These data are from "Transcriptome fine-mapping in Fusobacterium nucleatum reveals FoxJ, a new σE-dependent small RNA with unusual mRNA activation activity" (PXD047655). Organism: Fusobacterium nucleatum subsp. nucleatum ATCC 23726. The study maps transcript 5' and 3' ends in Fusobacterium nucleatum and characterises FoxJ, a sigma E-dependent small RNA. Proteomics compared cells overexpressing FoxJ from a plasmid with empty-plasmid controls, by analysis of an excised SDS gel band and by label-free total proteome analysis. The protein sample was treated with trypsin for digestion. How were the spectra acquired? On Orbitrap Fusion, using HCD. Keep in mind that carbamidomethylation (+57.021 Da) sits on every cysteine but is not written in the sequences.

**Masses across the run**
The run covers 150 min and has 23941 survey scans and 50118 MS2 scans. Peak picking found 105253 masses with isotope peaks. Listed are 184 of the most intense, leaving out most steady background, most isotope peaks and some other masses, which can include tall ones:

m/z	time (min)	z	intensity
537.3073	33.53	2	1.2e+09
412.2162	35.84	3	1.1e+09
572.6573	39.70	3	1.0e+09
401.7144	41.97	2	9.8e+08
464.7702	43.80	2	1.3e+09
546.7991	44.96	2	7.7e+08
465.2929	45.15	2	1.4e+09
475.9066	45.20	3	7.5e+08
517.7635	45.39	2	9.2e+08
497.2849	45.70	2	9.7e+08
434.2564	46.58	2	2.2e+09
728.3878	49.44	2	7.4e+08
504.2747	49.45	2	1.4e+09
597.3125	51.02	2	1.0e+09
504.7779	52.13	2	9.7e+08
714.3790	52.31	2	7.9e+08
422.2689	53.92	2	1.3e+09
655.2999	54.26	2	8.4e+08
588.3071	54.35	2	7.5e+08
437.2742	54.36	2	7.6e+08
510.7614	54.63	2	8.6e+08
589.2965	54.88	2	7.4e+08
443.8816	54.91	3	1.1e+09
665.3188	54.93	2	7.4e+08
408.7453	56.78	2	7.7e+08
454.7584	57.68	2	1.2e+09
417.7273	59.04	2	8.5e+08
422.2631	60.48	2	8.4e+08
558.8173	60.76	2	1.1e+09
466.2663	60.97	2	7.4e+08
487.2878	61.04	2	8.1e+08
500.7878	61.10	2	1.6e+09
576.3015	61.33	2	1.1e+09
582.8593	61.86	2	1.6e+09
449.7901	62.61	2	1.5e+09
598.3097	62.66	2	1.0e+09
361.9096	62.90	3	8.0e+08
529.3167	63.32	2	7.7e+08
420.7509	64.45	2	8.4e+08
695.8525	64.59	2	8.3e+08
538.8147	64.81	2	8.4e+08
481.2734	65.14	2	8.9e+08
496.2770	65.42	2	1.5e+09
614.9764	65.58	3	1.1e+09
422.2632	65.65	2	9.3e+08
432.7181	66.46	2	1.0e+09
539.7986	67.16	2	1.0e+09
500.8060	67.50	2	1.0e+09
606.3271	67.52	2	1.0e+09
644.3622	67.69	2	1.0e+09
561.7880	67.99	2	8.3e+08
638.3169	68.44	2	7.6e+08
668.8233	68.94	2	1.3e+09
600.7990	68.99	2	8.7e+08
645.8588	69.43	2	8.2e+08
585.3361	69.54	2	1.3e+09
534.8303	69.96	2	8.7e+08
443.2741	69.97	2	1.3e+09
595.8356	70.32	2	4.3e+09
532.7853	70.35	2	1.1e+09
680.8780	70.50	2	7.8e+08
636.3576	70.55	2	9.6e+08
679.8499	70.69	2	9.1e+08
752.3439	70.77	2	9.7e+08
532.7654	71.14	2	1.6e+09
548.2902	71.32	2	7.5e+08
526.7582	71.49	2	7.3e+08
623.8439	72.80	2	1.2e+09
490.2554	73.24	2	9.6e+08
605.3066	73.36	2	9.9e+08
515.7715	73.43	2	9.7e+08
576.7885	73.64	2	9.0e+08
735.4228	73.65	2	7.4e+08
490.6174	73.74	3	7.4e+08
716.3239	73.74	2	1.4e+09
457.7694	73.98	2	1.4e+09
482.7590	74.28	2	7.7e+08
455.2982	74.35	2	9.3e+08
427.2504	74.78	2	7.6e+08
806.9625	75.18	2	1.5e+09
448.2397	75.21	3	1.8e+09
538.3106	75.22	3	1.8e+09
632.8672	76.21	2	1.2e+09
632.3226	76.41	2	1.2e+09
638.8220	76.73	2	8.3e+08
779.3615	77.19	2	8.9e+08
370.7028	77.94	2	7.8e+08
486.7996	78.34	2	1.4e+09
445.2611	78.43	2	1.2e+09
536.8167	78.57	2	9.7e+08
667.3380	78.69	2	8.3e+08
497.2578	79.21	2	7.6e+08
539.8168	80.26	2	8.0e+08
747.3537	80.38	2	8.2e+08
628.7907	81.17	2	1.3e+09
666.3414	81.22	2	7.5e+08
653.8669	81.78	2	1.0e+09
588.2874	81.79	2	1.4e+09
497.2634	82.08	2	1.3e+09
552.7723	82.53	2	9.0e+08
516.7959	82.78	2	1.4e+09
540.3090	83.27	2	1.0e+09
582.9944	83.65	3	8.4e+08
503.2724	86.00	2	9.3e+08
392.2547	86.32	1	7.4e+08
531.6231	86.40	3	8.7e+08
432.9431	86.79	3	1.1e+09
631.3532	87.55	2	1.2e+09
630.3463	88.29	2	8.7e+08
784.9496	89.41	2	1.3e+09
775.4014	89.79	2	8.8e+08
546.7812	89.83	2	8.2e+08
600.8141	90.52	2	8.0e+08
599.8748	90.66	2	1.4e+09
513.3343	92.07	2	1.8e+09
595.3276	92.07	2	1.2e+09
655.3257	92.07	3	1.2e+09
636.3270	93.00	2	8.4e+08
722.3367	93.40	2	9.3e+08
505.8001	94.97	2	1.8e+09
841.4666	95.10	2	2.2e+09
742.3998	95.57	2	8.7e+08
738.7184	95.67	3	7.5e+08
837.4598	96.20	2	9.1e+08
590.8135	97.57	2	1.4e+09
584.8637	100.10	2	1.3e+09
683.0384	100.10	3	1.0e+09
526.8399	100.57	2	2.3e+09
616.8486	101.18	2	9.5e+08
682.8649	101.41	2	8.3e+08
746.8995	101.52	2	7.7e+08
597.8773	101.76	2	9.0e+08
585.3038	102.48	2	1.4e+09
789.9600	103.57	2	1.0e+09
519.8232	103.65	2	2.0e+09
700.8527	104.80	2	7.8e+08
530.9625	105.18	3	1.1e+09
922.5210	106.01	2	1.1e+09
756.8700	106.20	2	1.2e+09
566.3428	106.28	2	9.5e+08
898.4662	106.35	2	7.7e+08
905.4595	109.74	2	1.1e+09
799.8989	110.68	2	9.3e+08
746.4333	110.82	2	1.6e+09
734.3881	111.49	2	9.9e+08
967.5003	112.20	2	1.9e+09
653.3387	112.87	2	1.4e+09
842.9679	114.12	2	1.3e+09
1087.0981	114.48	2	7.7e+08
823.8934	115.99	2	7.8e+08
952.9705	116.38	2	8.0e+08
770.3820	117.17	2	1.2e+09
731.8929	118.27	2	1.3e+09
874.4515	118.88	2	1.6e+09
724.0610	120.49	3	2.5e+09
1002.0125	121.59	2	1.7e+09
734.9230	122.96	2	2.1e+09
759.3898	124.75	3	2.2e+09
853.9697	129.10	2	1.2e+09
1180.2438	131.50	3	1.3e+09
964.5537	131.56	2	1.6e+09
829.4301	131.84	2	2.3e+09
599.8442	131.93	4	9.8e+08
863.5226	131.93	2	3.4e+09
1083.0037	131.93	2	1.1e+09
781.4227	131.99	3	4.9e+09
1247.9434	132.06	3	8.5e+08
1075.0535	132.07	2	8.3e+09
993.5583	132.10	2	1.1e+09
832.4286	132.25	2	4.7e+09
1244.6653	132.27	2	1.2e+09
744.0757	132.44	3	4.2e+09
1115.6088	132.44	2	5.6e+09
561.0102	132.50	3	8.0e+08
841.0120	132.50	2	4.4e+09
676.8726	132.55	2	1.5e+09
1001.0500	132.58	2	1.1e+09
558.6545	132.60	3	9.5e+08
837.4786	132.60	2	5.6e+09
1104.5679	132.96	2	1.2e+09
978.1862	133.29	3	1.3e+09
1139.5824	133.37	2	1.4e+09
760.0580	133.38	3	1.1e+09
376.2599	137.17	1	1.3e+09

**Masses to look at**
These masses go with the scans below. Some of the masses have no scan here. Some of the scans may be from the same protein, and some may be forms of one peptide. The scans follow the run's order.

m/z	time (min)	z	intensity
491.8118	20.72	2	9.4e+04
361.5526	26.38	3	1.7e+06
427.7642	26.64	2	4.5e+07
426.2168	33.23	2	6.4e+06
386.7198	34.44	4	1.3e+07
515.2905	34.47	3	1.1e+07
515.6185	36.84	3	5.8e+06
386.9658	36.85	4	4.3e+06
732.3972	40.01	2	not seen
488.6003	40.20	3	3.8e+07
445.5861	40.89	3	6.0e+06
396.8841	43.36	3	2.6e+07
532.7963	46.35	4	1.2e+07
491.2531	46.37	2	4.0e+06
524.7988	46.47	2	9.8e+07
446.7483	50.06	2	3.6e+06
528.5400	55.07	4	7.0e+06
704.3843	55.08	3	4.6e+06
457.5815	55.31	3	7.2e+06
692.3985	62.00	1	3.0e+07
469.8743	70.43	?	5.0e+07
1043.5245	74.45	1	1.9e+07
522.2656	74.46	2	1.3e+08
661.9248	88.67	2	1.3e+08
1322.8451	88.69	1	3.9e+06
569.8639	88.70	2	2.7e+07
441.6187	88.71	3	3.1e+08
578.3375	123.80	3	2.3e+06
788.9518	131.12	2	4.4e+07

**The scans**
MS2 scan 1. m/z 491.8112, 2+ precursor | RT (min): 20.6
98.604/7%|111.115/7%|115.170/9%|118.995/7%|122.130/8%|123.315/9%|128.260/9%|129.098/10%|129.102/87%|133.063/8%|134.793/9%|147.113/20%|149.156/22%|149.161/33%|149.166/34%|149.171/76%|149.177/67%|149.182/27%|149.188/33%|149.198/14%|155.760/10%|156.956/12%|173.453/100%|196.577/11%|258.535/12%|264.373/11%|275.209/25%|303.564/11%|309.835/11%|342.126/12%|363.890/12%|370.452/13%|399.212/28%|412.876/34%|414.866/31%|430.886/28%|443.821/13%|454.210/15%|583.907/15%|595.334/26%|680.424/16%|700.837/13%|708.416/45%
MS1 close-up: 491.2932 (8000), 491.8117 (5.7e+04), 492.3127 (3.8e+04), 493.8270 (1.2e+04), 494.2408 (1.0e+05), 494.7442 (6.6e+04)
Peaks accounted for: 147.113 [y1]; 275.209 [y2]; 399.212 [b3]; 595.334 [b5]; 708.416 [b6]; 129.102 [y1-H2O]; 680.424 [a6]
Proposed peptide: NRQPVLKK (70%); something unlisted (30%)
Source protein: Small ribosomal subunit protein uS4 (rpsD, Q8RE43), if the peptide is right

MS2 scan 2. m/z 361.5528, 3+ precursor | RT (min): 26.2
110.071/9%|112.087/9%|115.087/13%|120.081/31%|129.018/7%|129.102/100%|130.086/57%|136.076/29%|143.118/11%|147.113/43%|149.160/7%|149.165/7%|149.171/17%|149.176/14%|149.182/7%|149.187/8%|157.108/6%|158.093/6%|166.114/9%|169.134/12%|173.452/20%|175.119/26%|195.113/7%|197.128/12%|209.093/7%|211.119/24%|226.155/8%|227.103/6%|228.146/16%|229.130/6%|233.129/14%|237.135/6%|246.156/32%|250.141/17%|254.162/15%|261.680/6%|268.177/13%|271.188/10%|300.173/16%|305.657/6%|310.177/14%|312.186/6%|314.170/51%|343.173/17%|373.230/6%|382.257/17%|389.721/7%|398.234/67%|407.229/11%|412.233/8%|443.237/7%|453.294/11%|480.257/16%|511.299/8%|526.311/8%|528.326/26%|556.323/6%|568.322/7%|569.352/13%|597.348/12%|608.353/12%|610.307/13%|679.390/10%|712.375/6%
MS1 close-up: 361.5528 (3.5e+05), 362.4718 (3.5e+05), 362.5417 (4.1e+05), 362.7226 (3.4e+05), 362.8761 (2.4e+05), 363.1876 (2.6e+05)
Peaks accounted for: 147.113 [y1]; 228.146 [b2]; 343.173 [b3]; 250.141 [b4++]; 314.170 [b5++]; 412.233 [b7++]; 129.102 [y1-H2O]; 130.086 [y1-NH3]; 211.119 [b2-NH3]; 610.307 [b5-NH3]; 305.657 [b5-NH3++]; 112.087 [imm(R-NH3)]
Proposed peptide: ARN[Deamidated]RQPVLK (98%)
Source protein: Small ribosomal subunit protein uS4 (rpsD, Q8RE43)

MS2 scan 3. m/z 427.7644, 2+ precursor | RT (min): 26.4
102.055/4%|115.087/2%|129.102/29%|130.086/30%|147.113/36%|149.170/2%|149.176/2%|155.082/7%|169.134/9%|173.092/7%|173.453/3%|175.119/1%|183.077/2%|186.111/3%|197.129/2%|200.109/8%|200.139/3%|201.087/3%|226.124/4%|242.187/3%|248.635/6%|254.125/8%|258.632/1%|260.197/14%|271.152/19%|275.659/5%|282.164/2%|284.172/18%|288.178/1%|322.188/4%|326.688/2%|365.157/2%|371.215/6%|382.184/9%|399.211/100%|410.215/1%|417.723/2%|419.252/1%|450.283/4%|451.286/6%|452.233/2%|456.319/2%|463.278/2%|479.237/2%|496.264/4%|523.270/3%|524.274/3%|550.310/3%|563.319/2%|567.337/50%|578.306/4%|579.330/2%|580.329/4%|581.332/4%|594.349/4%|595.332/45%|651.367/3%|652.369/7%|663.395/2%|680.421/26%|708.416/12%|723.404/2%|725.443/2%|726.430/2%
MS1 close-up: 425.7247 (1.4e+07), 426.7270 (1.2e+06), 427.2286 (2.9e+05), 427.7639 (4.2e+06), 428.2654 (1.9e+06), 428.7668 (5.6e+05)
Peaks accounted for: 147.113 [y1]; 260.197 [y2]; 456.319 [y4]; 271.152 [b2]; 399.211 [b3]; 496.264 [b4]; 248.635 [b4++]; 595.332 [b5]; 708.416 [b6]; 129.102 [y1-H2O]; 130.086 [y1-NH3]; 242.187 [y2-H2O]; 254.125 [b2-NH3]; 382.184 [b3-NH3]; 479.237 [b4-NH3]; 578.306 [b5-NH3]; 371.215 [a3]; 567.337 [a5]; 680.421 [a6]; 419.252 [prec-NH3++]; 169.134 [internal-PV-CO]; 197.129 [internal-PV]
Proposed peptide: NRQPVLK (98%)
Source protein: Small ribosomal subunit protein uS4 (rpsD, Q8RE43)

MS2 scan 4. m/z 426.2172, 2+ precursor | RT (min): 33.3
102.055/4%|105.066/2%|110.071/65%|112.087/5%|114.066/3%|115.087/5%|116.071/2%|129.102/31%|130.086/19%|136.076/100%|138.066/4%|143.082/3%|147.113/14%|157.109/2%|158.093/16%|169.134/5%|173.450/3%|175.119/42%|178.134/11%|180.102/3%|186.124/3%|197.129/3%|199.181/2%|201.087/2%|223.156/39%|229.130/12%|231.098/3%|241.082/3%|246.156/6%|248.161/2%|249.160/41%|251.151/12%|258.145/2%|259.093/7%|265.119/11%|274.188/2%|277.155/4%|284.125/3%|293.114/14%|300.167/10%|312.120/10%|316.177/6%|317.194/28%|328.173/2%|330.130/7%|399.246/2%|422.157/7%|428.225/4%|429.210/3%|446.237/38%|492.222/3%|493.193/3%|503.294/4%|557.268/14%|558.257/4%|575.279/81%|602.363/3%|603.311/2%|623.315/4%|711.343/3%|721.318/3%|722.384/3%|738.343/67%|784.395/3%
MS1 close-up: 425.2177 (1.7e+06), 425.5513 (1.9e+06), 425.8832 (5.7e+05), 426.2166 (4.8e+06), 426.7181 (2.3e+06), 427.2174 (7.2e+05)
Peaks accounted for: 175.119 [y1]; 246.156 [y2]; 317.194 [y3]; 446.237 [y4]; 575.279 [y5]; 738.343 [y6]; 277.155 [b2]; 157.109 [y1-H2O]; 158.093 [y1-NH3]; 229.130 [y2-NH3]; 300.167 [y3-NH3]; 428.225 [y4-H2O]; 429.210 [y4-NH3]; 557.268 [y5-H2O]; 558.257 [y5-NH3]; 721.318 [y6-NH3]; 249.160 [a2]; 115.087 [internal-AA-CO]; 143.082 [internal-AA]; 201.087 [internal-EA]; 231.098 [internal-EE-CO]; 241.082 [internal-EE-H2O]; 259.093 [internal-EE]; 265.119 [internal-YE-CO]; 293.114 [internal-YE]; 312.120 [internal-EEA-H2O]; 330.130 [internal-EEA]; 422.157 [internal-YEE]; 493.193 [internal-YEEA]; 102.055 [imm(E)]; 112.087 [imm(R-NH3)]; 136.076 [imm(Y)]
Proposed peptide: IYEEAAR (99%)
Source protein: Small ribosomal subunit protein uS4 (rpsD, Q8RE43)

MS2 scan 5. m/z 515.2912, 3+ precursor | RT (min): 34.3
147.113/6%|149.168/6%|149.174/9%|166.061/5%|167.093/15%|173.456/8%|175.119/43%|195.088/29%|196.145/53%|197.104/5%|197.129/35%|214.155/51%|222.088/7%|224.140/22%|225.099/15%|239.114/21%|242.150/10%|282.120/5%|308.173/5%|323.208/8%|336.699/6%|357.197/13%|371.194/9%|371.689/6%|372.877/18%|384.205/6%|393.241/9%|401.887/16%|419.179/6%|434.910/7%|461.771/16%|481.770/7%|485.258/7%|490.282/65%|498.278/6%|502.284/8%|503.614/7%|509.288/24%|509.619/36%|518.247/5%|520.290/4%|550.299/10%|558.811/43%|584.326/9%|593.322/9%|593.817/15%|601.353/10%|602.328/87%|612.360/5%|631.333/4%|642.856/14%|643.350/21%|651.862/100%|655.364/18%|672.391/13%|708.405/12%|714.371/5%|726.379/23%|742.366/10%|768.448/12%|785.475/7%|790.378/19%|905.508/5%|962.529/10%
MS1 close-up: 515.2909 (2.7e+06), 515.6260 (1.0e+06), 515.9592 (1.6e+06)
Peaks accounted for: 175.119 [y1]; 502.284 [y4]; 601.353 [y5]; 672.391 [y6]; 336.699 [y6++]; 785.475 [y7]; 393.241 [y7++]; 461.771 [y8++]; 490.282 [y9++]; 558.811 [y10++]; 602.328 [y11++]; 401.887 [y11+++]; 651.862 [y12++]; 434.910 [y12+++]; 708.405 [y13++]; 242.150 [b2]; 485.258 [y4-NH3]; 584.326 [y5-NH3]; 655.364 [y6-NH3]; 768.448 [y7-NH3]; 905.508 [y8-NH3]; 962.529 [y9-NH3]; 481.770 [y9-NH3++]; 550.299 [y10-NH3++]; 593.322 [y11-H2O++]; 593.817 [y11-NH3++]; 642.856 [y12-H2O++]; 643.350 [y12-NH3++]; 224.140 [b2-H2O]; 323.208 [b3-H2O]; 742.366 [b7-NH3]; 371.194 [b7-H2O++]; 371.689 [b7-NH3++]; 214.155 [a2]; 509.288 [prec-H2O+++]; 509.619 [prec-NH3+++]; 167.093 [internal-HG-CO]; 195.088 [internal-HG]; 197.104 [internal-SH-CO]; 225.099 [internal-SH]; 282.120 [internal-SHG]; 308.173 [internal-GHI]; 419.179 [internal-SHGH]
Proposed peptide: QIVSHGHIAVNGRR (99%)
Source protein: Small ribosomal subunit protein uS4 (rpsD, Q8RE43)

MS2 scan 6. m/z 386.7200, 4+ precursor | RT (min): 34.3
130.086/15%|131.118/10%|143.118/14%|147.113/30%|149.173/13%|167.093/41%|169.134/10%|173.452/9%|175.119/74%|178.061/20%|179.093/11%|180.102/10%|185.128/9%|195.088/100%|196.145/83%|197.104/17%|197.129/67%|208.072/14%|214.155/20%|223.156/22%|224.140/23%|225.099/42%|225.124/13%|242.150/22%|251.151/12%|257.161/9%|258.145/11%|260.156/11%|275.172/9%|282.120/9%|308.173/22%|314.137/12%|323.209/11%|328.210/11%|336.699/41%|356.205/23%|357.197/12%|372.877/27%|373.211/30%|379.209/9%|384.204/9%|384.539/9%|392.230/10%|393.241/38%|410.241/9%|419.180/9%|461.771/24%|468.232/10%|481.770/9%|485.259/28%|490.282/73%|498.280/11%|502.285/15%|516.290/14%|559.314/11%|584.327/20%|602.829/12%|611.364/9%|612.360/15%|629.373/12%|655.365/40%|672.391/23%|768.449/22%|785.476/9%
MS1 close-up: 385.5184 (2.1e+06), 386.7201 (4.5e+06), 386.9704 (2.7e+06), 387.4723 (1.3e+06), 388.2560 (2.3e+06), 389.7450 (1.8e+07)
The same neutral mass as scan 5, at another charge and at about the same time. Recurring here: scan 5's y1, y4, y6, y6++, y7, y7++, y8++ and y9++.
Peaks accounted for: 175.119 [y1]; 130.086 [y3+++]; 502.285 [y4]; 672.391 [y6]; 336.699 [y6++]; 785.476 [y7]; 393.241 [y7++]; 461.771 [y8++]; 490.282 [y9++]; 372.877 [y10+++]; 242.150 [b2]; 485.259 [y4-NH3]; 584.327 [y5-NH3]; 655.365 [y6-NH3]; 768.449 [y7-NH3]; 481.770 [y9-NH3++]; 224.140 [b2-H2O]; 225.124 [b2-NH3]; 323.209 [b3-H2O]; 410.241 [b4-H2O]; 214.155 [a2]; 167.093 [internal-HG-CO]; 185.128 [internal-IA]; 195.088 [internal-HG]; 197.104 [internal-SH-CO]; 223.156 [internal-HI-CO]; 225.099 [internal-SH]; 251.151 [internal-HI]; 282.120 [internal-SHG]; 308.173 [internal-GHI]; 379.209 [internal-GHIA]; 419.180 [internal-SHGH]; 373.211 [y10+++ isotope]
Proposed peptide: QIVSHGHIAVNGRR (99%)
Source protein: Small ribosomal subunit protein uS4 (rpsD, Q8RE43)

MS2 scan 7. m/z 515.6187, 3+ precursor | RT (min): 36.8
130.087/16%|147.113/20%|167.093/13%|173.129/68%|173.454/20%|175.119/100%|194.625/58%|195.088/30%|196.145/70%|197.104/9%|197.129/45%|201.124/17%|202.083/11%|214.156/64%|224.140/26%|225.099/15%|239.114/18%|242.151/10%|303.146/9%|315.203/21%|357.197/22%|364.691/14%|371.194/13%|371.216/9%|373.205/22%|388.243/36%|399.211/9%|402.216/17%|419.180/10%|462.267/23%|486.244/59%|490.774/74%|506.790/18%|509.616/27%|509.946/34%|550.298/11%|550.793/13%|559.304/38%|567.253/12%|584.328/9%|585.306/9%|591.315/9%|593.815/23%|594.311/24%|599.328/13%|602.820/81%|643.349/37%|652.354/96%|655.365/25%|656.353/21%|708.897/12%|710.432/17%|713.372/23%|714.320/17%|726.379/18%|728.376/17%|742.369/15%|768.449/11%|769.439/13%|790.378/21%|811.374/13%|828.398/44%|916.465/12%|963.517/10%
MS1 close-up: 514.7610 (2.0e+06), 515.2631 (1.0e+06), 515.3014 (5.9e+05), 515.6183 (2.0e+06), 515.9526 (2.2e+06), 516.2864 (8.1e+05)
Against scan 5, the neutral mass is about 0.98 Da heavier. The peaks in common include that scan's b2 and y1. Shifted by that mass, divided by the ion's charge: that scan's y8++ to 462.267, y9++ to 490.774, y10++ to 559.304, y11++ to 602.820, y11+++ to 402.216.
Peaks accounted for: 175.119 [y1]; 388.243 [y3]; 194.625 [y3++]; 462.267 [y8++]; 490.774 [y9++]; 559.304 [y10++]; 602.820 [y11++]; 402.216 [y11+++]; 652.354 [y12++]; 708.897 [y13++]; 242.151 [b2]; 371.216 [y3-NH3]; 486.244 [y4-NH3]; 585.306 [y5-NH3]; 656.353 [y6-NH3]; 769.439 [y7-NH3]; 963.517 [y9-NH3]; 550.793 [y10-NH3++]; 593.815 [y11-H2O++]; 594.311 [y11-NH3++]; 643.349 [y12-H2O++]; 224.140 [b2-H2O]; 742.369 [b7-NH3]; 371.194 [b7-H2O++]; 214.156 [a2]; 509.616 [prec-H2O+++]; 509.946 [prec-NH3+++]; 167.093 [internal-HG-CO]; 195.088 [internal-HG]; 197.104 [internal-SH-CO]; 225.099 [internal-SH]; 419.180 [internal-SHGH]
Proposed peptide: QIVSHGHIAVN[Deamidated]GRR (99%)
Source protein: Small ribosomal subunit protein uS4 (rpsD, Q8RE43)

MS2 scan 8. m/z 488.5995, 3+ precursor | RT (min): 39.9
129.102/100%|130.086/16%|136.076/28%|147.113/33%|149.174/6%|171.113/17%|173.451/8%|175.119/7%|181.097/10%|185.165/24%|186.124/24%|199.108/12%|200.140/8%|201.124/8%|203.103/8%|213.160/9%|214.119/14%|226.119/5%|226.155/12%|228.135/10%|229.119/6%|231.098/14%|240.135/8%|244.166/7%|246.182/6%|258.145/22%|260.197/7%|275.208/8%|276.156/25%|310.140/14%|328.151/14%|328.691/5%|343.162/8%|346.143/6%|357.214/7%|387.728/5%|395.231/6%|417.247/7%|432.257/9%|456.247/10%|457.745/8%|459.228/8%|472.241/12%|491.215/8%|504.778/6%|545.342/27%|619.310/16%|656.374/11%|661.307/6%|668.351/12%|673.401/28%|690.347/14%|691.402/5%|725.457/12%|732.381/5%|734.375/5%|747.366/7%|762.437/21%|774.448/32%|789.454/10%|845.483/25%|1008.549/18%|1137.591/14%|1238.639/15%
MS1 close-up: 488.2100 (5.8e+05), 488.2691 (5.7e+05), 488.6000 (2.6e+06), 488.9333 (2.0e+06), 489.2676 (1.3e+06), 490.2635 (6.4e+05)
Peaks accounted for: 147.113 [y1]; 276.156 [y2]; 432.257 [y3]; 545.342 [y4]; 673.401 [y5]; 774.448 [y6]; 387.728 [y6++]; 845.483 [y7]; 1008.549 [y8]; 504.778 [y8++]; 1137.591 [y9]; 1238.639 [y10]; 668.351 [y11++]; 226.155 [b2]; 456.247 [b4]; 619.310 [b5]; 690.347 [b6]; 129.102 [y1-H2O]; 130.086 [y1-NH3]; 258.145 [y2-H2O]; 656.374 [y5-NH3]; 328.691 [y5-NH3++]; 171.113 [internal-PT-CO]; 181.097 [internal-PT-H2O]; 199.108 [internal-PT]; 203.103 [internal-TE-CO]; 231.098 [internal-TE]; 310.140 [internal-PTE-H2O]; 328.151 [internal-PTE]; 491.215 [internal-PTEY]; 136.076 [imm(Y)]
Proposed peptide: KPTEYATQLREK (99%)
Source protein: Small ribosomal subunit protein uS4 (rpsD, Q8RE43)

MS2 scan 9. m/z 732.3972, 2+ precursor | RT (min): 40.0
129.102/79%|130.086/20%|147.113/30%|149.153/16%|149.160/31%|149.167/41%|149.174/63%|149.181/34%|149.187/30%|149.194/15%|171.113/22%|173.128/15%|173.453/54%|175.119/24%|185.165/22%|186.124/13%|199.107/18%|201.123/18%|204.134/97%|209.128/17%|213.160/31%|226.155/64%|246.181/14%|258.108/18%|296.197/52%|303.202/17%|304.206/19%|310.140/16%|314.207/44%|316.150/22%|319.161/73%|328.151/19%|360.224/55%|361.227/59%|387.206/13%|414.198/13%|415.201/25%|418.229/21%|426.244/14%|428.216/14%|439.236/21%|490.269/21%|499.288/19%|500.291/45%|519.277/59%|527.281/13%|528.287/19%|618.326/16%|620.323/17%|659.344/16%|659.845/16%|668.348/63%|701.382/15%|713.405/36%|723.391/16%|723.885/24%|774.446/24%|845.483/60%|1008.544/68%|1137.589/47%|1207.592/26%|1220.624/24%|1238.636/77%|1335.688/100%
Same neutral mass as scan 8, at another charge and at about the same time. Shared peaks include scan 8's b2, y1, y6, y7, y8, y9, y10 and y11++.
Peaks accounted for: 147.113 [y1]; 774.446 [y6]; 845.483 [y7]; 1008.544 [y8]; 1137.589 [y9]; 1238.636 [y10]; 1335.688 [y11]; 668.348 [y11++]; 226.155 [b2]; 659.344 [b11++]; 129.102 [y1-H2O]; 130.086 [y1-NH3]; 1220.624 [y10-H2O]; 209.128 [b2-NH3]; 723.391 [prec-H2O++]; 723.885 [prec-NH3++]; 310.140 [internal-PTE-H2O]; 328.151 [internal-PTE]; 659.845 [b11++ isotope]
Proposed peptide: KPTEYATQLREK (99%)
Source protein: Small ribosomal subunit protein uS4 (rpsD, Q8RE43)

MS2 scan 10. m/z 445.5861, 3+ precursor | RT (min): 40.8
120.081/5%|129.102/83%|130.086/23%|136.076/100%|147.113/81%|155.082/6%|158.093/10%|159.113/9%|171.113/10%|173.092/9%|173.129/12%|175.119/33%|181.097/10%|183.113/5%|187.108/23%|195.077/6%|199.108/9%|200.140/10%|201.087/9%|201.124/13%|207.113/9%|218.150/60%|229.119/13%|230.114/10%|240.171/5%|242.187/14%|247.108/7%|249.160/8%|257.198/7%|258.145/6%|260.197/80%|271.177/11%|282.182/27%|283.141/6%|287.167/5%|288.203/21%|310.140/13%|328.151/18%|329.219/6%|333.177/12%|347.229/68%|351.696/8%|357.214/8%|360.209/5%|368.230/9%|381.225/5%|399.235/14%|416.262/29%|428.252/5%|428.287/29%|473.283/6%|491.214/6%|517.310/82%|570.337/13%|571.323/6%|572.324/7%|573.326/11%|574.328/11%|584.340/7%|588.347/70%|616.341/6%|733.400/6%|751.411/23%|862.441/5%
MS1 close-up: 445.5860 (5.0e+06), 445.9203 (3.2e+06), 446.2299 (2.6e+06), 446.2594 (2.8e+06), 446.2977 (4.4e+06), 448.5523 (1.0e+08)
Peaks accounted for: 175.119 [y1]; 288.203 [y2]; 416.262 [y3]; 517.310 [y4]; 588.347 [y5]; 751.411 [y6]; 257.198 [b2]; 129.102 [b2++]; 584.340 [b5]; 158.093 [y1-NH3]; 271.177 [y2-NH3]; 399.235 [y3-NH3]; 570.337 [y5-H2O]; 571.323 [y5-NH3]; 733.400 [y6-H2O]; 862.441 [y7-H2O]; 240.171 [b2-NH3]; 155.082 [internal-AT-H2O]; 171.113 [internal-PT-CO]; 173.092 [internal-AT]; 181.097 [internal-PT-H2O]; 199.108 [internal-PT]; 230.114 [internal-TQ]; 310.140 [internal-PTE-H2O]; 328.151 [internal-PTE]; 491.214 [internal-PTEY]; 136.076 [imm(Y)]
Proposed peptide: KKPTEYATQLR (99%)
Source protein: Small ribosomal subunit protein uS4 (rpsD, Q8RE43)

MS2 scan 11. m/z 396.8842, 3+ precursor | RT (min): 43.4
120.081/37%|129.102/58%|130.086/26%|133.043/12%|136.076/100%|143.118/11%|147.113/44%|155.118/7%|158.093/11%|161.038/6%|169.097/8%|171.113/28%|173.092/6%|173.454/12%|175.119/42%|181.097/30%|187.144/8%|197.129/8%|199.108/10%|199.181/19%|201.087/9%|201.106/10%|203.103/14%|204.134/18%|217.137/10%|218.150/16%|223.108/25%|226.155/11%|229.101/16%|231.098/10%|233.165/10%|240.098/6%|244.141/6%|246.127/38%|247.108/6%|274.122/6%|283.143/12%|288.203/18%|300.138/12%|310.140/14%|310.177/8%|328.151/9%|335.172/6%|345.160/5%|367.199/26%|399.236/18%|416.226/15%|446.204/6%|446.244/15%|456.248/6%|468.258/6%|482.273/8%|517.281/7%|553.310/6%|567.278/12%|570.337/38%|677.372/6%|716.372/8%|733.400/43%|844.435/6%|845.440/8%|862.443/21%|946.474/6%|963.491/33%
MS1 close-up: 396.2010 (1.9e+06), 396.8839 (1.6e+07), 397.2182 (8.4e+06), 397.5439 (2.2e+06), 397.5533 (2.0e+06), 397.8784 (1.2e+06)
Against scan 8, the neutral mass is about 275.15 Da lighter. The peaks in common include scan 8's b2 and b4. Shifted by that mass: that scan's y7 to 570.337 (y5 here), y8 to 733.400 (y6 here), y9 to 862.443 (y7 here), y10 to 963.491 (y8 here).
Peaks accounted for: 175.119 [y1]; 288.203 [y2]; 570.337 [y5]; 733.400 [y6]; 862.443 [y7]; 963.491 [y8]; 226.155 [b2]; 456.248 [b4]; 158.093 [y1-NH3]; 399.236 [y3-NH3]; 482.273 [y4-NH3]; 553.310 [y5-NH3]; 716.372 [y6-NH3]; 844.435 [y7-H2O]; 310.177 [b3-NH3]; 283.143 [internal-AT[Dehydrated]Q]; 310.140 [internal-PTE-H2O]; 328.151 [internal-PTE]; 446.204 [internal-YAT[Dehydrated]Q]; 136.076 [imm(Y)]
Proposed peptide: KPTEYAT[Dehydrated]QLR (90%)
Source protein: Small ribosomal subunit protein uS4 (rpsD, Q8RE43)

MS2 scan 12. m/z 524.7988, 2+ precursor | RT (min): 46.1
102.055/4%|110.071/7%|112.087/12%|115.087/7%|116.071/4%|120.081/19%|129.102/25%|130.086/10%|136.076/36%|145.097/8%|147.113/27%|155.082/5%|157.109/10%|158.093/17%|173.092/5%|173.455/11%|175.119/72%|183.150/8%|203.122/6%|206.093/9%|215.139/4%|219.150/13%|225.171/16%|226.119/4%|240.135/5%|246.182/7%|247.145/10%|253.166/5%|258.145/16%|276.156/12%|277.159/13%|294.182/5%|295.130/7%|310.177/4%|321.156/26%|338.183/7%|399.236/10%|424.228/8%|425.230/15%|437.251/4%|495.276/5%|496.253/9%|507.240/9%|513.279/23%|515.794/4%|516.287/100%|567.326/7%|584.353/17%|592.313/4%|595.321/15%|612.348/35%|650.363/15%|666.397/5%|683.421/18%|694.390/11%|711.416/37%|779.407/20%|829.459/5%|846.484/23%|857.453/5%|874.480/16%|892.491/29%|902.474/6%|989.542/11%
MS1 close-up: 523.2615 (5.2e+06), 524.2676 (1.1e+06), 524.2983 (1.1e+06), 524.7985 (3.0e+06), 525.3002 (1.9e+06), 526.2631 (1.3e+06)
Peaks accounted for: 175.119 [y1]; 338.183 [y2]; 437.251 [y3]; 650.363 [y5]; 779.407 [y6]; 892.491 [y7]; 399.236 [b3]; 513.279 [b4]; 612.348 [b5]; 711.416 [b6]; 874.480 [b7]; 157.109 [y1-H2O]; 158.093 [y1-NH3]; 321.156 [y2-NH3]; 253.166 [b2-NH3]; 496.253 [b4-NH3]; 595.321 [b5-NH3]; 694.390 [b6-NH3]; 857.453 [b7-NH3]; 584.353 [a5]; 683.421 [a6]; 846.484 [a7]; 515.794 [prec-H2O++]; 516.287 [prec-NH3++]; 102.055 [imm(E)]; 112.087 [imm(R-NH3)]; 136.076 [imm(Y)]
Proposed peptide: RLENVVYR (99%)
Source protein: Small ribosomal subunit protein uS4 (rpsD, Q8RE43)

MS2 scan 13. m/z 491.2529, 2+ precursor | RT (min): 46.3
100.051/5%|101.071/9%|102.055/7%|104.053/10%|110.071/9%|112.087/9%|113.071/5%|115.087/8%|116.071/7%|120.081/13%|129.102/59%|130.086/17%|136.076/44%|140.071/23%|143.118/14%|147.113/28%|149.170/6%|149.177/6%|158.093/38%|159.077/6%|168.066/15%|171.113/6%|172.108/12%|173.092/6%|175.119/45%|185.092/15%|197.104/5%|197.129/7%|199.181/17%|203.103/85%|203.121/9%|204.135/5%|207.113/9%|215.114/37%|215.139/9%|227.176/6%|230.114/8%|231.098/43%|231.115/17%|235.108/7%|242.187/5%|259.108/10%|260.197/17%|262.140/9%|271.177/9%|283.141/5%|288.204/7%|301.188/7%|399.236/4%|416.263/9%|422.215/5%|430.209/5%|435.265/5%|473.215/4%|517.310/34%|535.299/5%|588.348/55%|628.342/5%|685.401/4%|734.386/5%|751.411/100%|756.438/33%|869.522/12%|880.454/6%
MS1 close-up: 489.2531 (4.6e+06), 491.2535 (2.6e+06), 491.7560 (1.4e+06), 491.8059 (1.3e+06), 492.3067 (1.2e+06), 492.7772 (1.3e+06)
Against scan 10, this peptide measures about 353.25 Da lighter. Recurring here: that scan's y1, y2, y3, y4, y5 and y6. Shifted by that mass: scan 10's b5 to 231.098 (b2 here).
Peaks accounted for: 175.119 [y1]; 288.204 [y2]; 416.263 [y3]; 517.310 [y4]; 588.348 [y5]; 751.411 [y6]; 880.454 [y7]; 231.098 [b2]; 158.093 [y1-NH3]; 271.177 [y2-NH3]; 399.236 [y3-NH3]; 734.386 [y6-NH3]; 203.103 [a2]; 173.092 [internal-AT]; 207.113 [internal-YA-CO]; 230.114 [internal-TQ]; 235.108 [internal-YA]; 101.071 [imm(Q)]; 102.055 [imm(E)]; 112.087 [imm(R-NH3)]; 136.076 [imm(Y)]
Proposed peptide: TEYATQLR (99%)
Source protein: Small ribosomal subunit protein uS4 (rpsD, Q8RE43)

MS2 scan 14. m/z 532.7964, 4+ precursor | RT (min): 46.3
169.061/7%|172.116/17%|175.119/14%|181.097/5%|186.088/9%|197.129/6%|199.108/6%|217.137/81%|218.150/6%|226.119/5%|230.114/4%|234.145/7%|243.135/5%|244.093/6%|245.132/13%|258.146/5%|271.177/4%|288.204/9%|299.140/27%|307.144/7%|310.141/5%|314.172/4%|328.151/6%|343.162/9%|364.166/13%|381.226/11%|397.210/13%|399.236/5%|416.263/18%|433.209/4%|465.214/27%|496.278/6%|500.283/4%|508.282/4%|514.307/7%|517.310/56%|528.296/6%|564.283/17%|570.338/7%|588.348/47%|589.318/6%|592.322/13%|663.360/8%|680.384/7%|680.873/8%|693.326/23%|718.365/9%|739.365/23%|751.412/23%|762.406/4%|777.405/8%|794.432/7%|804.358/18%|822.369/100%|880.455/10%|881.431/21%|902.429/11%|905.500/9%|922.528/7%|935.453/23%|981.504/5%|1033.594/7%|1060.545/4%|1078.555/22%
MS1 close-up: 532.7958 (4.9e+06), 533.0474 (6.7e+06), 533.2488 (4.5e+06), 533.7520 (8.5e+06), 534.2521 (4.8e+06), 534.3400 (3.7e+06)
Compared with scan 10, the neutral mass is about 793.42 Da heavier. Recurring here: that scan's y1, y2, y3, y4, y5 and y6.
Peaks accounted for: 175.119 [y1]; 288.204 [y2]; 416.263 [y3]; 517.310 [y4]; 588.348 [y5]; 751.412 [y6]; 880.455 [y7]; 981.504 [y8]; 1078.555 [y9]; 680.384 [b6]; 794.432 [b7]; 922.528 [b8]; 271.177 [y2-NH3]; 399.236 [y3-NH3]; 500.283 [y4-NH3]; 570.338 [y5-H2O]; 1060.545 [y9-H2O]; 381.226 [b3-NH3]; 592.322 [b5-NH3]; 663.360 [b6-NH3]; 777.405 [b7-NH3]; 905.500 [b8-NH3]; 1033.594 [b9-NH3]; 680.873 [b12-NH3++]; 762.406 [b13-NH3++]; 528.296 [prec-H2O++++]; 310.141 [internal-PTE-H2O]; 328.151 [internal-PTE]
Proposed peptide: QIRPNANKKPTEYATQLR (99%)
Source protein: Small ribosomal subunit protein uS4 (rpsD, Q8RE43)
Another precursor seems to contribute: MIEEVTGCK, charge 2, m/z 533.75; its peaks: 245.132 [b2]; 307.144 [y2]; 364.166 [y3]; 465.214 [y4]; 564.283 [y5]; 693.326 [y6]; 822.369 [y7]; 935.453 [y8]

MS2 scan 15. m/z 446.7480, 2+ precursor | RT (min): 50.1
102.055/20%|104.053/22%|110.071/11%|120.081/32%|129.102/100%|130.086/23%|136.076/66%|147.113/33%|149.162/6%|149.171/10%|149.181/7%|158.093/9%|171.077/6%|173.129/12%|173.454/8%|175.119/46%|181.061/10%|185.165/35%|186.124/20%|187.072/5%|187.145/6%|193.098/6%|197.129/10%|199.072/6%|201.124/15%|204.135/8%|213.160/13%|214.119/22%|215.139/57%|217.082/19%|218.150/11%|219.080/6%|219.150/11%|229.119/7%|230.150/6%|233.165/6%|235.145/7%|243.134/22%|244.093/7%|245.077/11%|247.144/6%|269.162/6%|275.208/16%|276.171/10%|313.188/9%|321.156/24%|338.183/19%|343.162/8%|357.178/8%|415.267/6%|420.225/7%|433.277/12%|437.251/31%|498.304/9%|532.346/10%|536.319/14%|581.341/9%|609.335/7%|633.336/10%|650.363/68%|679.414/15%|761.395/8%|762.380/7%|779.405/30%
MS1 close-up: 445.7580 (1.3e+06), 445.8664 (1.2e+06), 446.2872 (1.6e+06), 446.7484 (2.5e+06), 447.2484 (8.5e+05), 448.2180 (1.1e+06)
Relative to scan 12, the neutral mass is about 156.10 Da lighter. The peaks in common include scan 12's y1, y2, y3, y5 and y6. Shifted by that mass: scan 12's b3 to 243.134 (b2 here), b4 to 357.178 (b3 here).
Peaks accounted for: 175.119 [y1]; 338.183 [y2]; 437.251 [y3]; 536.319 [y4]; 650.363 [y5]; 779.405 [y6]; 243.134 [b2]; 357.178 [b3]; 158.093 [y1-NH3]; 321.156 [y2-NH3]; 420.225 [y3-NH3]; 633.336 [y5-NH3]; 761.395 [y6-H2O]; 762.380 [y6-NH3]; 215.139 [a2]; 313.188 [internal-NVV]; 343.162 [internal-ENV]; 102.055 [imm(E)]; 136.076 [imm(Y)]
Proposed peptide: LENVVYR (99%)
Source protein: Small ribosomal subunit protein uS4 (rpsD, Q8RE43)

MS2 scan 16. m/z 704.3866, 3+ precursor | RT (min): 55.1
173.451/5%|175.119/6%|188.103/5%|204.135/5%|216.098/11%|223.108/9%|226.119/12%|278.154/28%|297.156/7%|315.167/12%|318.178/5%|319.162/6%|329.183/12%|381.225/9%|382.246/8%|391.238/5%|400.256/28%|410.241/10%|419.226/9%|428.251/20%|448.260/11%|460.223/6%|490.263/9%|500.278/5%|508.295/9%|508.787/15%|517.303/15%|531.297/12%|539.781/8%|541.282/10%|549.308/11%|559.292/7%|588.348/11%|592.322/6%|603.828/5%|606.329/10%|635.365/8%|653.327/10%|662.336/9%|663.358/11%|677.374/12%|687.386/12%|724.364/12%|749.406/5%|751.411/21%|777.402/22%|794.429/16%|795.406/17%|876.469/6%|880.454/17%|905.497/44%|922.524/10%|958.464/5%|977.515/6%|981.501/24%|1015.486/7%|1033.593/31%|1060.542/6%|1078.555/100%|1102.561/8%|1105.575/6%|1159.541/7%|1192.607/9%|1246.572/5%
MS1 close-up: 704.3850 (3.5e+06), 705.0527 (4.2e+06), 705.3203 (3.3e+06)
Against scan 14, this peptide measures about 17.02 Da lighter. Recurring here: scan 14's y1, y5, y6, y7, y8 and y9. Moved by the same mass: that scan's b6 to 663.358, b7 to 777.402, b8 to 905.497.
Peaks accounted for: 175.119 [y1]; 588.348 [y5]; 751.411 [y6]; 880.454 [y7]; 981.501 [y8]; 1078.555 [y9]; 539.781 [y9++]; 603.828 [y10++]; 381.225 [b3]; 592.322 [b5]; 663.358 [b6]; 777.402 [b7]; 905.497 [b8]; 1033.593 [b9]; 1060.542 [y9-H2O]; 508.295 [b9-H2O++]; 508.787 [b9-NH3++]; 635.365 [a6]; 749.406 [a7]
Proposed peptide: [Gln->pyro-Glu]-QIRPNANKKPTEYATQLR (99%)
Source protein: Small ribosomal subunit protein uS4 (rpsD, Q8RE43)
Another precursor seems to contribute: YSGSGYAAYATGGGK, charge 2, m/z 705.32; its peaks: 204.135 [y2]; 318.178 [y4]; 419.226 [y5]; 490.263 [y6]; 653.327 [y7]; 724.364 [y8]; 795.406 [y9]; 958.464 [y10]; 1015.486 [y11]; 1159.541 [y13]; 1246.572 [y14]

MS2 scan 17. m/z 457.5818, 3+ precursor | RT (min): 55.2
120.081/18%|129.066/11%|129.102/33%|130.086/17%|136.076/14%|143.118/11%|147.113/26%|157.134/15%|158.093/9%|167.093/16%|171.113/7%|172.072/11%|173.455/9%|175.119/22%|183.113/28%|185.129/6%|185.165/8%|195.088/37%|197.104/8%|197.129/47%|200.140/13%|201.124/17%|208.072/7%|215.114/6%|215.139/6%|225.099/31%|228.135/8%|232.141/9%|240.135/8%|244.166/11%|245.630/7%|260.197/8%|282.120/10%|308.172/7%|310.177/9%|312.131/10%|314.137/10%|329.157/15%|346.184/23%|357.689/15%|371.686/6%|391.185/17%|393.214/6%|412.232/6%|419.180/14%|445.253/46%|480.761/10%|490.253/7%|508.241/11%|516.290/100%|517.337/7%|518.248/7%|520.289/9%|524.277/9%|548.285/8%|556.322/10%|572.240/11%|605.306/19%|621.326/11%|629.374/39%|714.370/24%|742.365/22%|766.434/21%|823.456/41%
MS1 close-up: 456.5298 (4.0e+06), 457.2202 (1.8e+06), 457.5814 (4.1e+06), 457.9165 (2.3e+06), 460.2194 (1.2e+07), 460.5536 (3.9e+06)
Peaks accounted for: 175.119 [y1]; 232.141 [y2]; 346.184 [y3]; 445.253 [y4]; 516.290 [y5]; 629.374 [y6]; 766.434 [y7]; 823.456 [y8]; 412.232 [y8++]; 480.761 [y9++]; 524.277 [y10++]; 548.285 [b5]; 605.306 [b6]; 742.365 [b7]; 371.686 [b7++]; 158.093 [y1-NH3]; 215.114 [y2-NH3]; 329.157 [y3-NH3]; 393.214 [b4-H2O]; 197.129 [a2]; 520.289 [a5]; 714.370 [a7]; 143.118 [internal-AV-CO]; 157.134 [internal-IA-CO]; 167.093 [internal-HG-CO]; 171.113 [internal-AV]; 172.072 [internal-NG]; 185.129 [internal-IA]; 195.088 [internal-HG]; 197.104 [internal-SH-CO]; 225.099 [internal-SH]; 282.120 [internal-SHG]; 308.172 [internal-GHI]; 419.180 [internal-SHGH]
Proposed peptide: [Gln->pyro-Glu]-QIVSHGHIAVNGR (99%)
Source protein: Small ribosomal subunit protein uS4 (rpsD, Q8RE43)

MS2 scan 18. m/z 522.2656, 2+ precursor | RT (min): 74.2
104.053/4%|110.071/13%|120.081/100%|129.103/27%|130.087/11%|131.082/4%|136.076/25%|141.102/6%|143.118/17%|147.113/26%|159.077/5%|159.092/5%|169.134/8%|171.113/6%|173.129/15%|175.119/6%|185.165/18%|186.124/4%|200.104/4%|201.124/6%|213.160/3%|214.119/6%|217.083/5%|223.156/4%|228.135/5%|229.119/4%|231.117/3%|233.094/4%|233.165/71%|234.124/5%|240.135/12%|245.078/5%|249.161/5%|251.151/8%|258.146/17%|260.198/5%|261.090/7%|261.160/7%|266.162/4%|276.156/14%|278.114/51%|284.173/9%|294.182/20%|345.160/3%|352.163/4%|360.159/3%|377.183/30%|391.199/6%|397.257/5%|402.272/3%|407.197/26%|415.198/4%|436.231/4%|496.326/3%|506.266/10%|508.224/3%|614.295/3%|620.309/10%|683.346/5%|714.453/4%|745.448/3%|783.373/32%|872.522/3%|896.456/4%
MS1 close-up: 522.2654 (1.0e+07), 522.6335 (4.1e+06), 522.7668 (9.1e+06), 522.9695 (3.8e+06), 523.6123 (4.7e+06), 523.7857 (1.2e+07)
Peaks accounted for: 147.113 [y1]; 276.156 [y2]; 407.197 [y3]; 506.266 [y4]; 620.309 [y5]; 783.373 [y6]; 896.456 [y7]; 261.160 [b2]; 129.103 [y1-H2O]; 130.087 [y1-NH3]; 258.146 [y2-H2O]; 233.165 [a2]; 186.124 [internal-NV-CO]; 214.119 [internal-NV]; 231.117 [internal-VM]; 233.094 [internal-ME-CO]; 261.090 [internal-ME]; 278.114 [internal-YN]; 345.160 [internal-NVM]; 360.159 [internal-VME]; 377.183 [internal-YNV]; 391.199 [internal-IYN]; 508.224 [internal-YNVM]; 104.053 [imm(M)]; 120.081 [imm(F)]; 136.076 [imm(Y)]
Proposed peptide: FIYNVMEK (99%)
Source protein: Small ribosomal subunit protein uS4 (rpsD, Q8RE43)

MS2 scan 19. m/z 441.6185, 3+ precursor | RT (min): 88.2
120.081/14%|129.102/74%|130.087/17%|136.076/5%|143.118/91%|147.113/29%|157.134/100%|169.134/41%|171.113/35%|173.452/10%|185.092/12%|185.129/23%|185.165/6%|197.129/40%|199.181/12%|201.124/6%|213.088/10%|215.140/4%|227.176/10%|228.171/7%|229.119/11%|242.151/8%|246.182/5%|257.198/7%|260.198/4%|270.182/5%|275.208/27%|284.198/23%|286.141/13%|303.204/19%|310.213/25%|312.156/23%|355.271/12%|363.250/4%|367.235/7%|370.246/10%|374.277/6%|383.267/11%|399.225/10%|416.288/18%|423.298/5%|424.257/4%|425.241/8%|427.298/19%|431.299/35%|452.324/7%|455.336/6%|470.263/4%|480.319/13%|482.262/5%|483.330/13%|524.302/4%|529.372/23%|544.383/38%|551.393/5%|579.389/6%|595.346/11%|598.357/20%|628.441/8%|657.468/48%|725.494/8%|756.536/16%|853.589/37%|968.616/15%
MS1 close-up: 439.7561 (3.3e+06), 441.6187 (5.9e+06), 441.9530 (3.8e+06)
Peaks accounted for: 147.113 [y1]; 275.208 [y2]; 374.277 [y3]; 431.299 [y4]; 544.383 [y5]; 657.468 [y6]; 756.536 [y7]; 853.589 [y8]; 427.298 [y8++]; 968.616 [y9]; 185.129 [b2]; 242.151 [b3]; 470.263 [b5]; 129.102 [y1-H2O]; 130.087 [y1-NH3]; 257.198 [y2-H2O]; 157.134 [a2]; 270.182 [internal-LGV]; 284.198 [internal-LGI]; 286.141 [internal-GID]; 310.213 [internal-PVI]; 312.156 [internal-DPV]; 383.267 [internal-VILG]; 399.225 [internal-LGID]; 423.298 [internal-PVIL]; 425.241 [internal-IDPV]; 480.319 [internal-PVILG]; 579.389 [internal-PVILGV]
Proposed peptide: ALGIDPVILGVKK (99%)
Source protein: Small ribosomal subunit protein uS4 (rpsD, Q8RE43)

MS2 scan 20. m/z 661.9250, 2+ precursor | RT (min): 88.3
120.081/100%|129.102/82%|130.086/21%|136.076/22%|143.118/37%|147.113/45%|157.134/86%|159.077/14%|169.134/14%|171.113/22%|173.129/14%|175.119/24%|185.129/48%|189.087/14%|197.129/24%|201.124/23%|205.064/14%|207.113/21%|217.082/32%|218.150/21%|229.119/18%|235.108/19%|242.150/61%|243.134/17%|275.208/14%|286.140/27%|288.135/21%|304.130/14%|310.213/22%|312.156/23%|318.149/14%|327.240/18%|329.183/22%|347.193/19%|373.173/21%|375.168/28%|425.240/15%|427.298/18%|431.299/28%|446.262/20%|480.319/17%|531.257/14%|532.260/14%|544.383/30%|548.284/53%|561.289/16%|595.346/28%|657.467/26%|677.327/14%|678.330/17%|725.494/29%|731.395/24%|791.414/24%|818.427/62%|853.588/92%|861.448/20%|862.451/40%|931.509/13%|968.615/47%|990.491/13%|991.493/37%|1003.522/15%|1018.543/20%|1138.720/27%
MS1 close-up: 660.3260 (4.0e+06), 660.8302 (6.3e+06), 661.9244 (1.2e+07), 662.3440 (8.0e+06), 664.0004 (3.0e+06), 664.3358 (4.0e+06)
The same neutral mass as scan 19, in a different charge state and at about the same time. Recurring here: that scan's y1, y2, y4, y5, y6, y8, y8++ and y9.
Peaks accounted for: 147.113 [y1]; 275.208 [y2]; 431.299 [y4]; 544.383 [y5]; 657.467 [y6]; 853.588 [y8]; 427.298 [y8++]; 968.615 [y9]; 1138.720 [y11]; 185.129 [b2]; 242.150 [b3]; 129.102 [y1-H2O]; 130.086 [y1-NH3]; 157.134 [a2]; 286.140 [internal-GID]; 310.213 [internal-PVI]; 312.156 [internal-DPV]; 425.240 [internal-IDPV]; 480.319 [internal-PVILG]
Proposed peptide: ALGIDPVILGVKK (99%)
Source protein: Small ribosomal subunit protein uS4 (rpsD, Q8RE43)
Another precursor seems to contribute: TDIEALEPFER, charge 2, m/z 660.33; its peaks: 175.119 [y1]; 217.082 [b2]; 548.284 [y4]; 677.327 [y5]; 861.448 [y7]; 990.491 [y8]

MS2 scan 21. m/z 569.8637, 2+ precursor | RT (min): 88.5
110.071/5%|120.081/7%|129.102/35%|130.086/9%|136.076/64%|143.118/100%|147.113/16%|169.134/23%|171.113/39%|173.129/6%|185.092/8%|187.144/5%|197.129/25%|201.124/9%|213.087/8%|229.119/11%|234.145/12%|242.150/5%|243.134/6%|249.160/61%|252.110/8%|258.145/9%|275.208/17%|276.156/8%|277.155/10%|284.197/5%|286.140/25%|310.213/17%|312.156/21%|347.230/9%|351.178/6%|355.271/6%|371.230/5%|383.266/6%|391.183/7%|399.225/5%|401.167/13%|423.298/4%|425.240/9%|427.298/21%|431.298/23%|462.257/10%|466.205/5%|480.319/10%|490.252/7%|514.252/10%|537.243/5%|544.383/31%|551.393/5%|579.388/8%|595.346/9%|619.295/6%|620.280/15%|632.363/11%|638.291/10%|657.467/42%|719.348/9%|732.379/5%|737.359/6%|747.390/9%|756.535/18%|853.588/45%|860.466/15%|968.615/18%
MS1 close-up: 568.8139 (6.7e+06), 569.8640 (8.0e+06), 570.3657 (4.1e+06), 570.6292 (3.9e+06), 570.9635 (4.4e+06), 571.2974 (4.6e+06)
Relative to scan 19, this peptide measures about 184.12 Da lighter. The two peak together, so the shorter may have broken off the longer in the ion source. Shared peaks include that scan's y2, y4, y5, y6, y7, y8, y8++ and y9. Moved by the same mass: that scan's b5 to 286.140 (b3 here).
Peaks accounted for: 147.113 [y1]; 275.208 [y2]; 431.298 [y4]; 544.383 [y5]; 657.467 [y6]; 756.535 [y7]; 853.588 [y8]; 427.298 [y8++]; 968.615 [y9]; 171.113 [b2]; 286.140 [b3]; 595.346 [b6]; 129.102 [y1-H2O]; 130.086 [y1-NH3]; 143.118 [a2]; 258.145 [a3]; 169.134 [internal-PV-CO]; 185.092 [internal-DP-CO]; 197.129 [internal-PV]; 201.124 [internal-ID-CO]; 213.087 [internal-DP]; 229.119 [internal-ID]; 284.197 [internal-ILG]; 310.213 [internal-PVI]; 312.156 [internal-DPV]; 383.266 [internal-VILG]; 423.298 [internal-PVIL]; 425.240 [internal-IDPV]; 480.319 [internal-PVILG]; 579.388 [internal-PVILGV]
Proposed peptide: GIDPVILGVKK (99%)
Source protein: Small ribosomal subunit protein uS4 (rpsD, Q8RE43)

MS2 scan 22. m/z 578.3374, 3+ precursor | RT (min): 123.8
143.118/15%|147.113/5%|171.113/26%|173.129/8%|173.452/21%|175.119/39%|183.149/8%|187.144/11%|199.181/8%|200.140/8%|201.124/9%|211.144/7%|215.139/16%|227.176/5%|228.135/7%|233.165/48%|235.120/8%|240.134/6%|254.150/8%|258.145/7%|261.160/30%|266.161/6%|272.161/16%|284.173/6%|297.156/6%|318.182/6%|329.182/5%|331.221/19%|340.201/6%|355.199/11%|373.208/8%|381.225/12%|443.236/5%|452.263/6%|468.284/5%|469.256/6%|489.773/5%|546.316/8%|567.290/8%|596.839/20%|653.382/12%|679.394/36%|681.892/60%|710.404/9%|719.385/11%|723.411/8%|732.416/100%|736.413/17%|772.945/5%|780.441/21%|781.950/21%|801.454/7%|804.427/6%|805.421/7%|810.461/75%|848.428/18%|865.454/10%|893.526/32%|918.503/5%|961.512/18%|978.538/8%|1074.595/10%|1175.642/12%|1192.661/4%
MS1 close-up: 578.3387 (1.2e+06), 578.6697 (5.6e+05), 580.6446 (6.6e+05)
Peaks accounted for: 175.119 [y1]; 331.221 [y2]; 736.413 [y5]; 865.454 [y6]; 978.538 [y7]; 489.773 [y7++]; 546.316 [y8++]; 1192.661 [y9]; 596.839 [y9++]; 653.382 [y10++]; 681.892 [y11++]; 732.416 [y12++]; 781.950 [y13++]; 810.461 [y14++]; 171.113 [b2]; 443.236 [y3-NH3]; 719.385 [y5-NH3]; 848.428 [y6-NH3]; 961.512 [y7-NH3]; 1074.595 [y8-NH3]; 1175.642 [y9-NH3]; 723.411 [y12-H2O++]; 772.945 [y13-H2O++]; 801.454 [y14-H2O++]; 143.118 [a2]; 173.129 [internal-VT-CO]; 187.144 [internal-LT-CO]; 199.181 [internal-LI-CO]; 201.124 [internal-VT]; 215.139 [internal-LT]; 227.176 [internal-LI]; 240.134 [internal-GVT-H2O]; 254.150 [internal-TGL-H2O]; 258.145 [internal-GVT]; 272.161 [internal-TGL]; 373.208 [internal-TGLT]
Proposed peptide: LGVTGLTLIEYLERR (99%)
Source protein: Small ribosomal subunit protein uS4 (rpsD, Q8RE43)
Another precursor seems to contribute: LFITPIFFR, charge 2, m/z 577.34; its peaks: 261.160 [b2]; 469.256 [y3]; 679.394 [y5]; 780.441 [y6]; 893.526 [y7]

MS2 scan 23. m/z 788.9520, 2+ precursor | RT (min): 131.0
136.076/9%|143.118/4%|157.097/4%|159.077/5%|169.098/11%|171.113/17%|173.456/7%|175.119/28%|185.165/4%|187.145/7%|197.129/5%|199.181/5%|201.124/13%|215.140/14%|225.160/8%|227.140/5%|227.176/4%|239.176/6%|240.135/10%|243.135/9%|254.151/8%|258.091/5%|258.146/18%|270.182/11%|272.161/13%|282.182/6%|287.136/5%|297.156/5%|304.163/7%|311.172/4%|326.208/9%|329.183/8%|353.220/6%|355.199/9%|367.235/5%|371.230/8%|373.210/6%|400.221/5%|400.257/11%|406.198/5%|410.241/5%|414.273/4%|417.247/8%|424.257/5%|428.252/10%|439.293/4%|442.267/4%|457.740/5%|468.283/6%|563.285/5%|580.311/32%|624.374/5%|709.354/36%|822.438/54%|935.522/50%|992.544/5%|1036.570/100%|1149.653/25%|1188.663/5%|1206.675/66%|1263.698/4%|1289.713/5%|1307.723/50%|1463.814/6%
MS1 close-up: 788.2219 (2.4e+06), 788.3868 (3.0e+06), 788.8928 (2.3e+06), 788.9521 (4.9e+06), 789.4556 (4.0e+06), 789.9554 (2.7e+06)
Compared with scan 22, the neutral mass is about 156.10 Da lighter. Recurring here: that scan's b2 and y1. Shifted by that mass: scan 22's y5 to 580.311 (y4 here), y6 to 709.354 (y5 here), y7 to 822.438 (y6 here), y9 to 1036.570 (y8 here).
Peaks accounted for: 175.119 [y1]; 304.163 [y2]; 417.247 [y3]; 580.311 [y4]; 709.354 [y5]; 822.438 [y6]; 935.522 [y7]; 1036.570 [y8]; 1149.653 [y9]; 1206.675 [y10]; 1307.723 [y11]; 1463.814 [y13]; 171.113 [b2]; 270.182 [b3]; 371.230 [b4]; 428.252 [b5]; 287.136 [y2-NH3]; 400.221 [y3-NH3]; 563.285 [y4-NH3]; 1188.663 [y10-H2O]; 1289.713 [y11-H2O]; 353.220 [b4-H2O]; 410.241 [b5-H2O]; 624.374 [b7-H2O]; 143.118 [a2]; 400.257 [a5]; 157.097 [internal-GV]; 159.077 [internal-TG]; 187.145 [internal-LT-CO]; 197.129 [internal-LT-H2O]; 199.181 [internal-LI-CO]; 201.124 [internal-VT]; 215.140 [internal-LT]; 227.176 [internal-LI]; 240.135 [internal-GVT-H2O]; 243.135 [internal-IE]; 254.151 [internal-TGL-H2O]; 258.146 [internal-GVT]; 272.161 [internal-TGL]; 373.210 [internal-TGLT]; 406.198 [internal-IEY]; 136.076 [imm(Y)]
Proposed peptide: LGVTGLTLIEYLER (99%)
Source protein: Small ribosomal subunit protein uS4 (rpsD, Q8RE43)

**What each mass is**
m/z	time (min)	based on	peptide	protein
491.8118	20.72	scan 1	NRQPVLKK (uncertain)	rpsD, if the peptide is right
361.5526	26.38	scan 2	ARN[Deamidated]RQPVLK	rpsD
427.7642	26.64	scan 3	NRQPVLK	rpsD
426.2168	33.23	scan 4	IYEEAAR	rpsD
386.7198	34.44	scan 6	QIVSHGHIAVNGRR	rpsD
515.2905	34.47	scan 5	QIVSHGHIAVNGRR	rpsD
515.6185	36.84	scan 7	QIVSHGHIAVN[Deamidated]GRR	rpsD
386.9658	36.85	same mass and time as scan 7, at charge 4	QIVSHGHIAVN[Deamidated]GRR	rpsD
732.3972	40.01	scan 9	KPTEYATQLREK	rpsD
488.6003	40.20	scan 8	KPTEYATQLREK	rpsD
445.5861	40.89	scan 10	KKPTEYATQLR	rpsD
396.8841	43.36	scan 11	KPTEYAT[Dehydrated]QLR	rpsD
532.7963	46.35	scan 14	QIRPNANKKPTEYATQLR	rpsD
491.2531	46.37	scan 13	TEYATQLR	rpsD
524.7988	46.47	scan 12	RLENVVYR	rpsD
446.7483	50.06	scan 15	LENVVYR	rpsD
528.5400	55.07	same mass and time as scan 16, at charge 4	[Gln->pyro-Glu]-QIRPNANKKPTEYATQLR	rpsD
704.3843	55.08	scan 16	[Gln->pyro-Glu]-QIRPNANKKPTEYATQLR	rpsD
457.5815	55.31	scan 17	[Gln->pyro-Glu]-QIVSHGHIAVNGR	rpsD
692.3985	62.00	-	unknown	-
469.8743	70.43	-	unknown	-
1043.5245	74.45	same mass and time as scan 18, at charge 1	FIYNVMEK	rpsD
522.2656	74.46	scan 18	FIYNVMEK	rpsD
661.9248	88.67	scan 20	ALGIDPVILGVKK	rpsD
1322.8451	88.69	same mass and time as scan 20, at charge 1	ALGIDPVILGVKK	rpsD
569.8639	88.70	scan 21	GIDPVILGVKK	rpsD
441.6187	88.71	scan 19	ALGIDPVILGVKK	rpsD
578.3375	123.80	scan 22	LGVTGLTLIEYLERR	rpsD
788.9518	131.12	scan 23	LGVTGLTLIEYLER	rpsD

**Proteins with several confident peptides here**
- Scans 2, 3, 4, 5, 6, 7, 8, 9, 10, 11, 12, 13, 14, 15, 16, 17, 18, 19, 20, 21, 22 and 23: 17 peptides of Small ribosomal subunit protein uS4 (rpsD, Q8RE43). These scans cover residues 2-10, 14-26, 31-50, 55-62, 67-73, 75-96 and 108-121 of its 195 residues. Scan 1 may belong here too.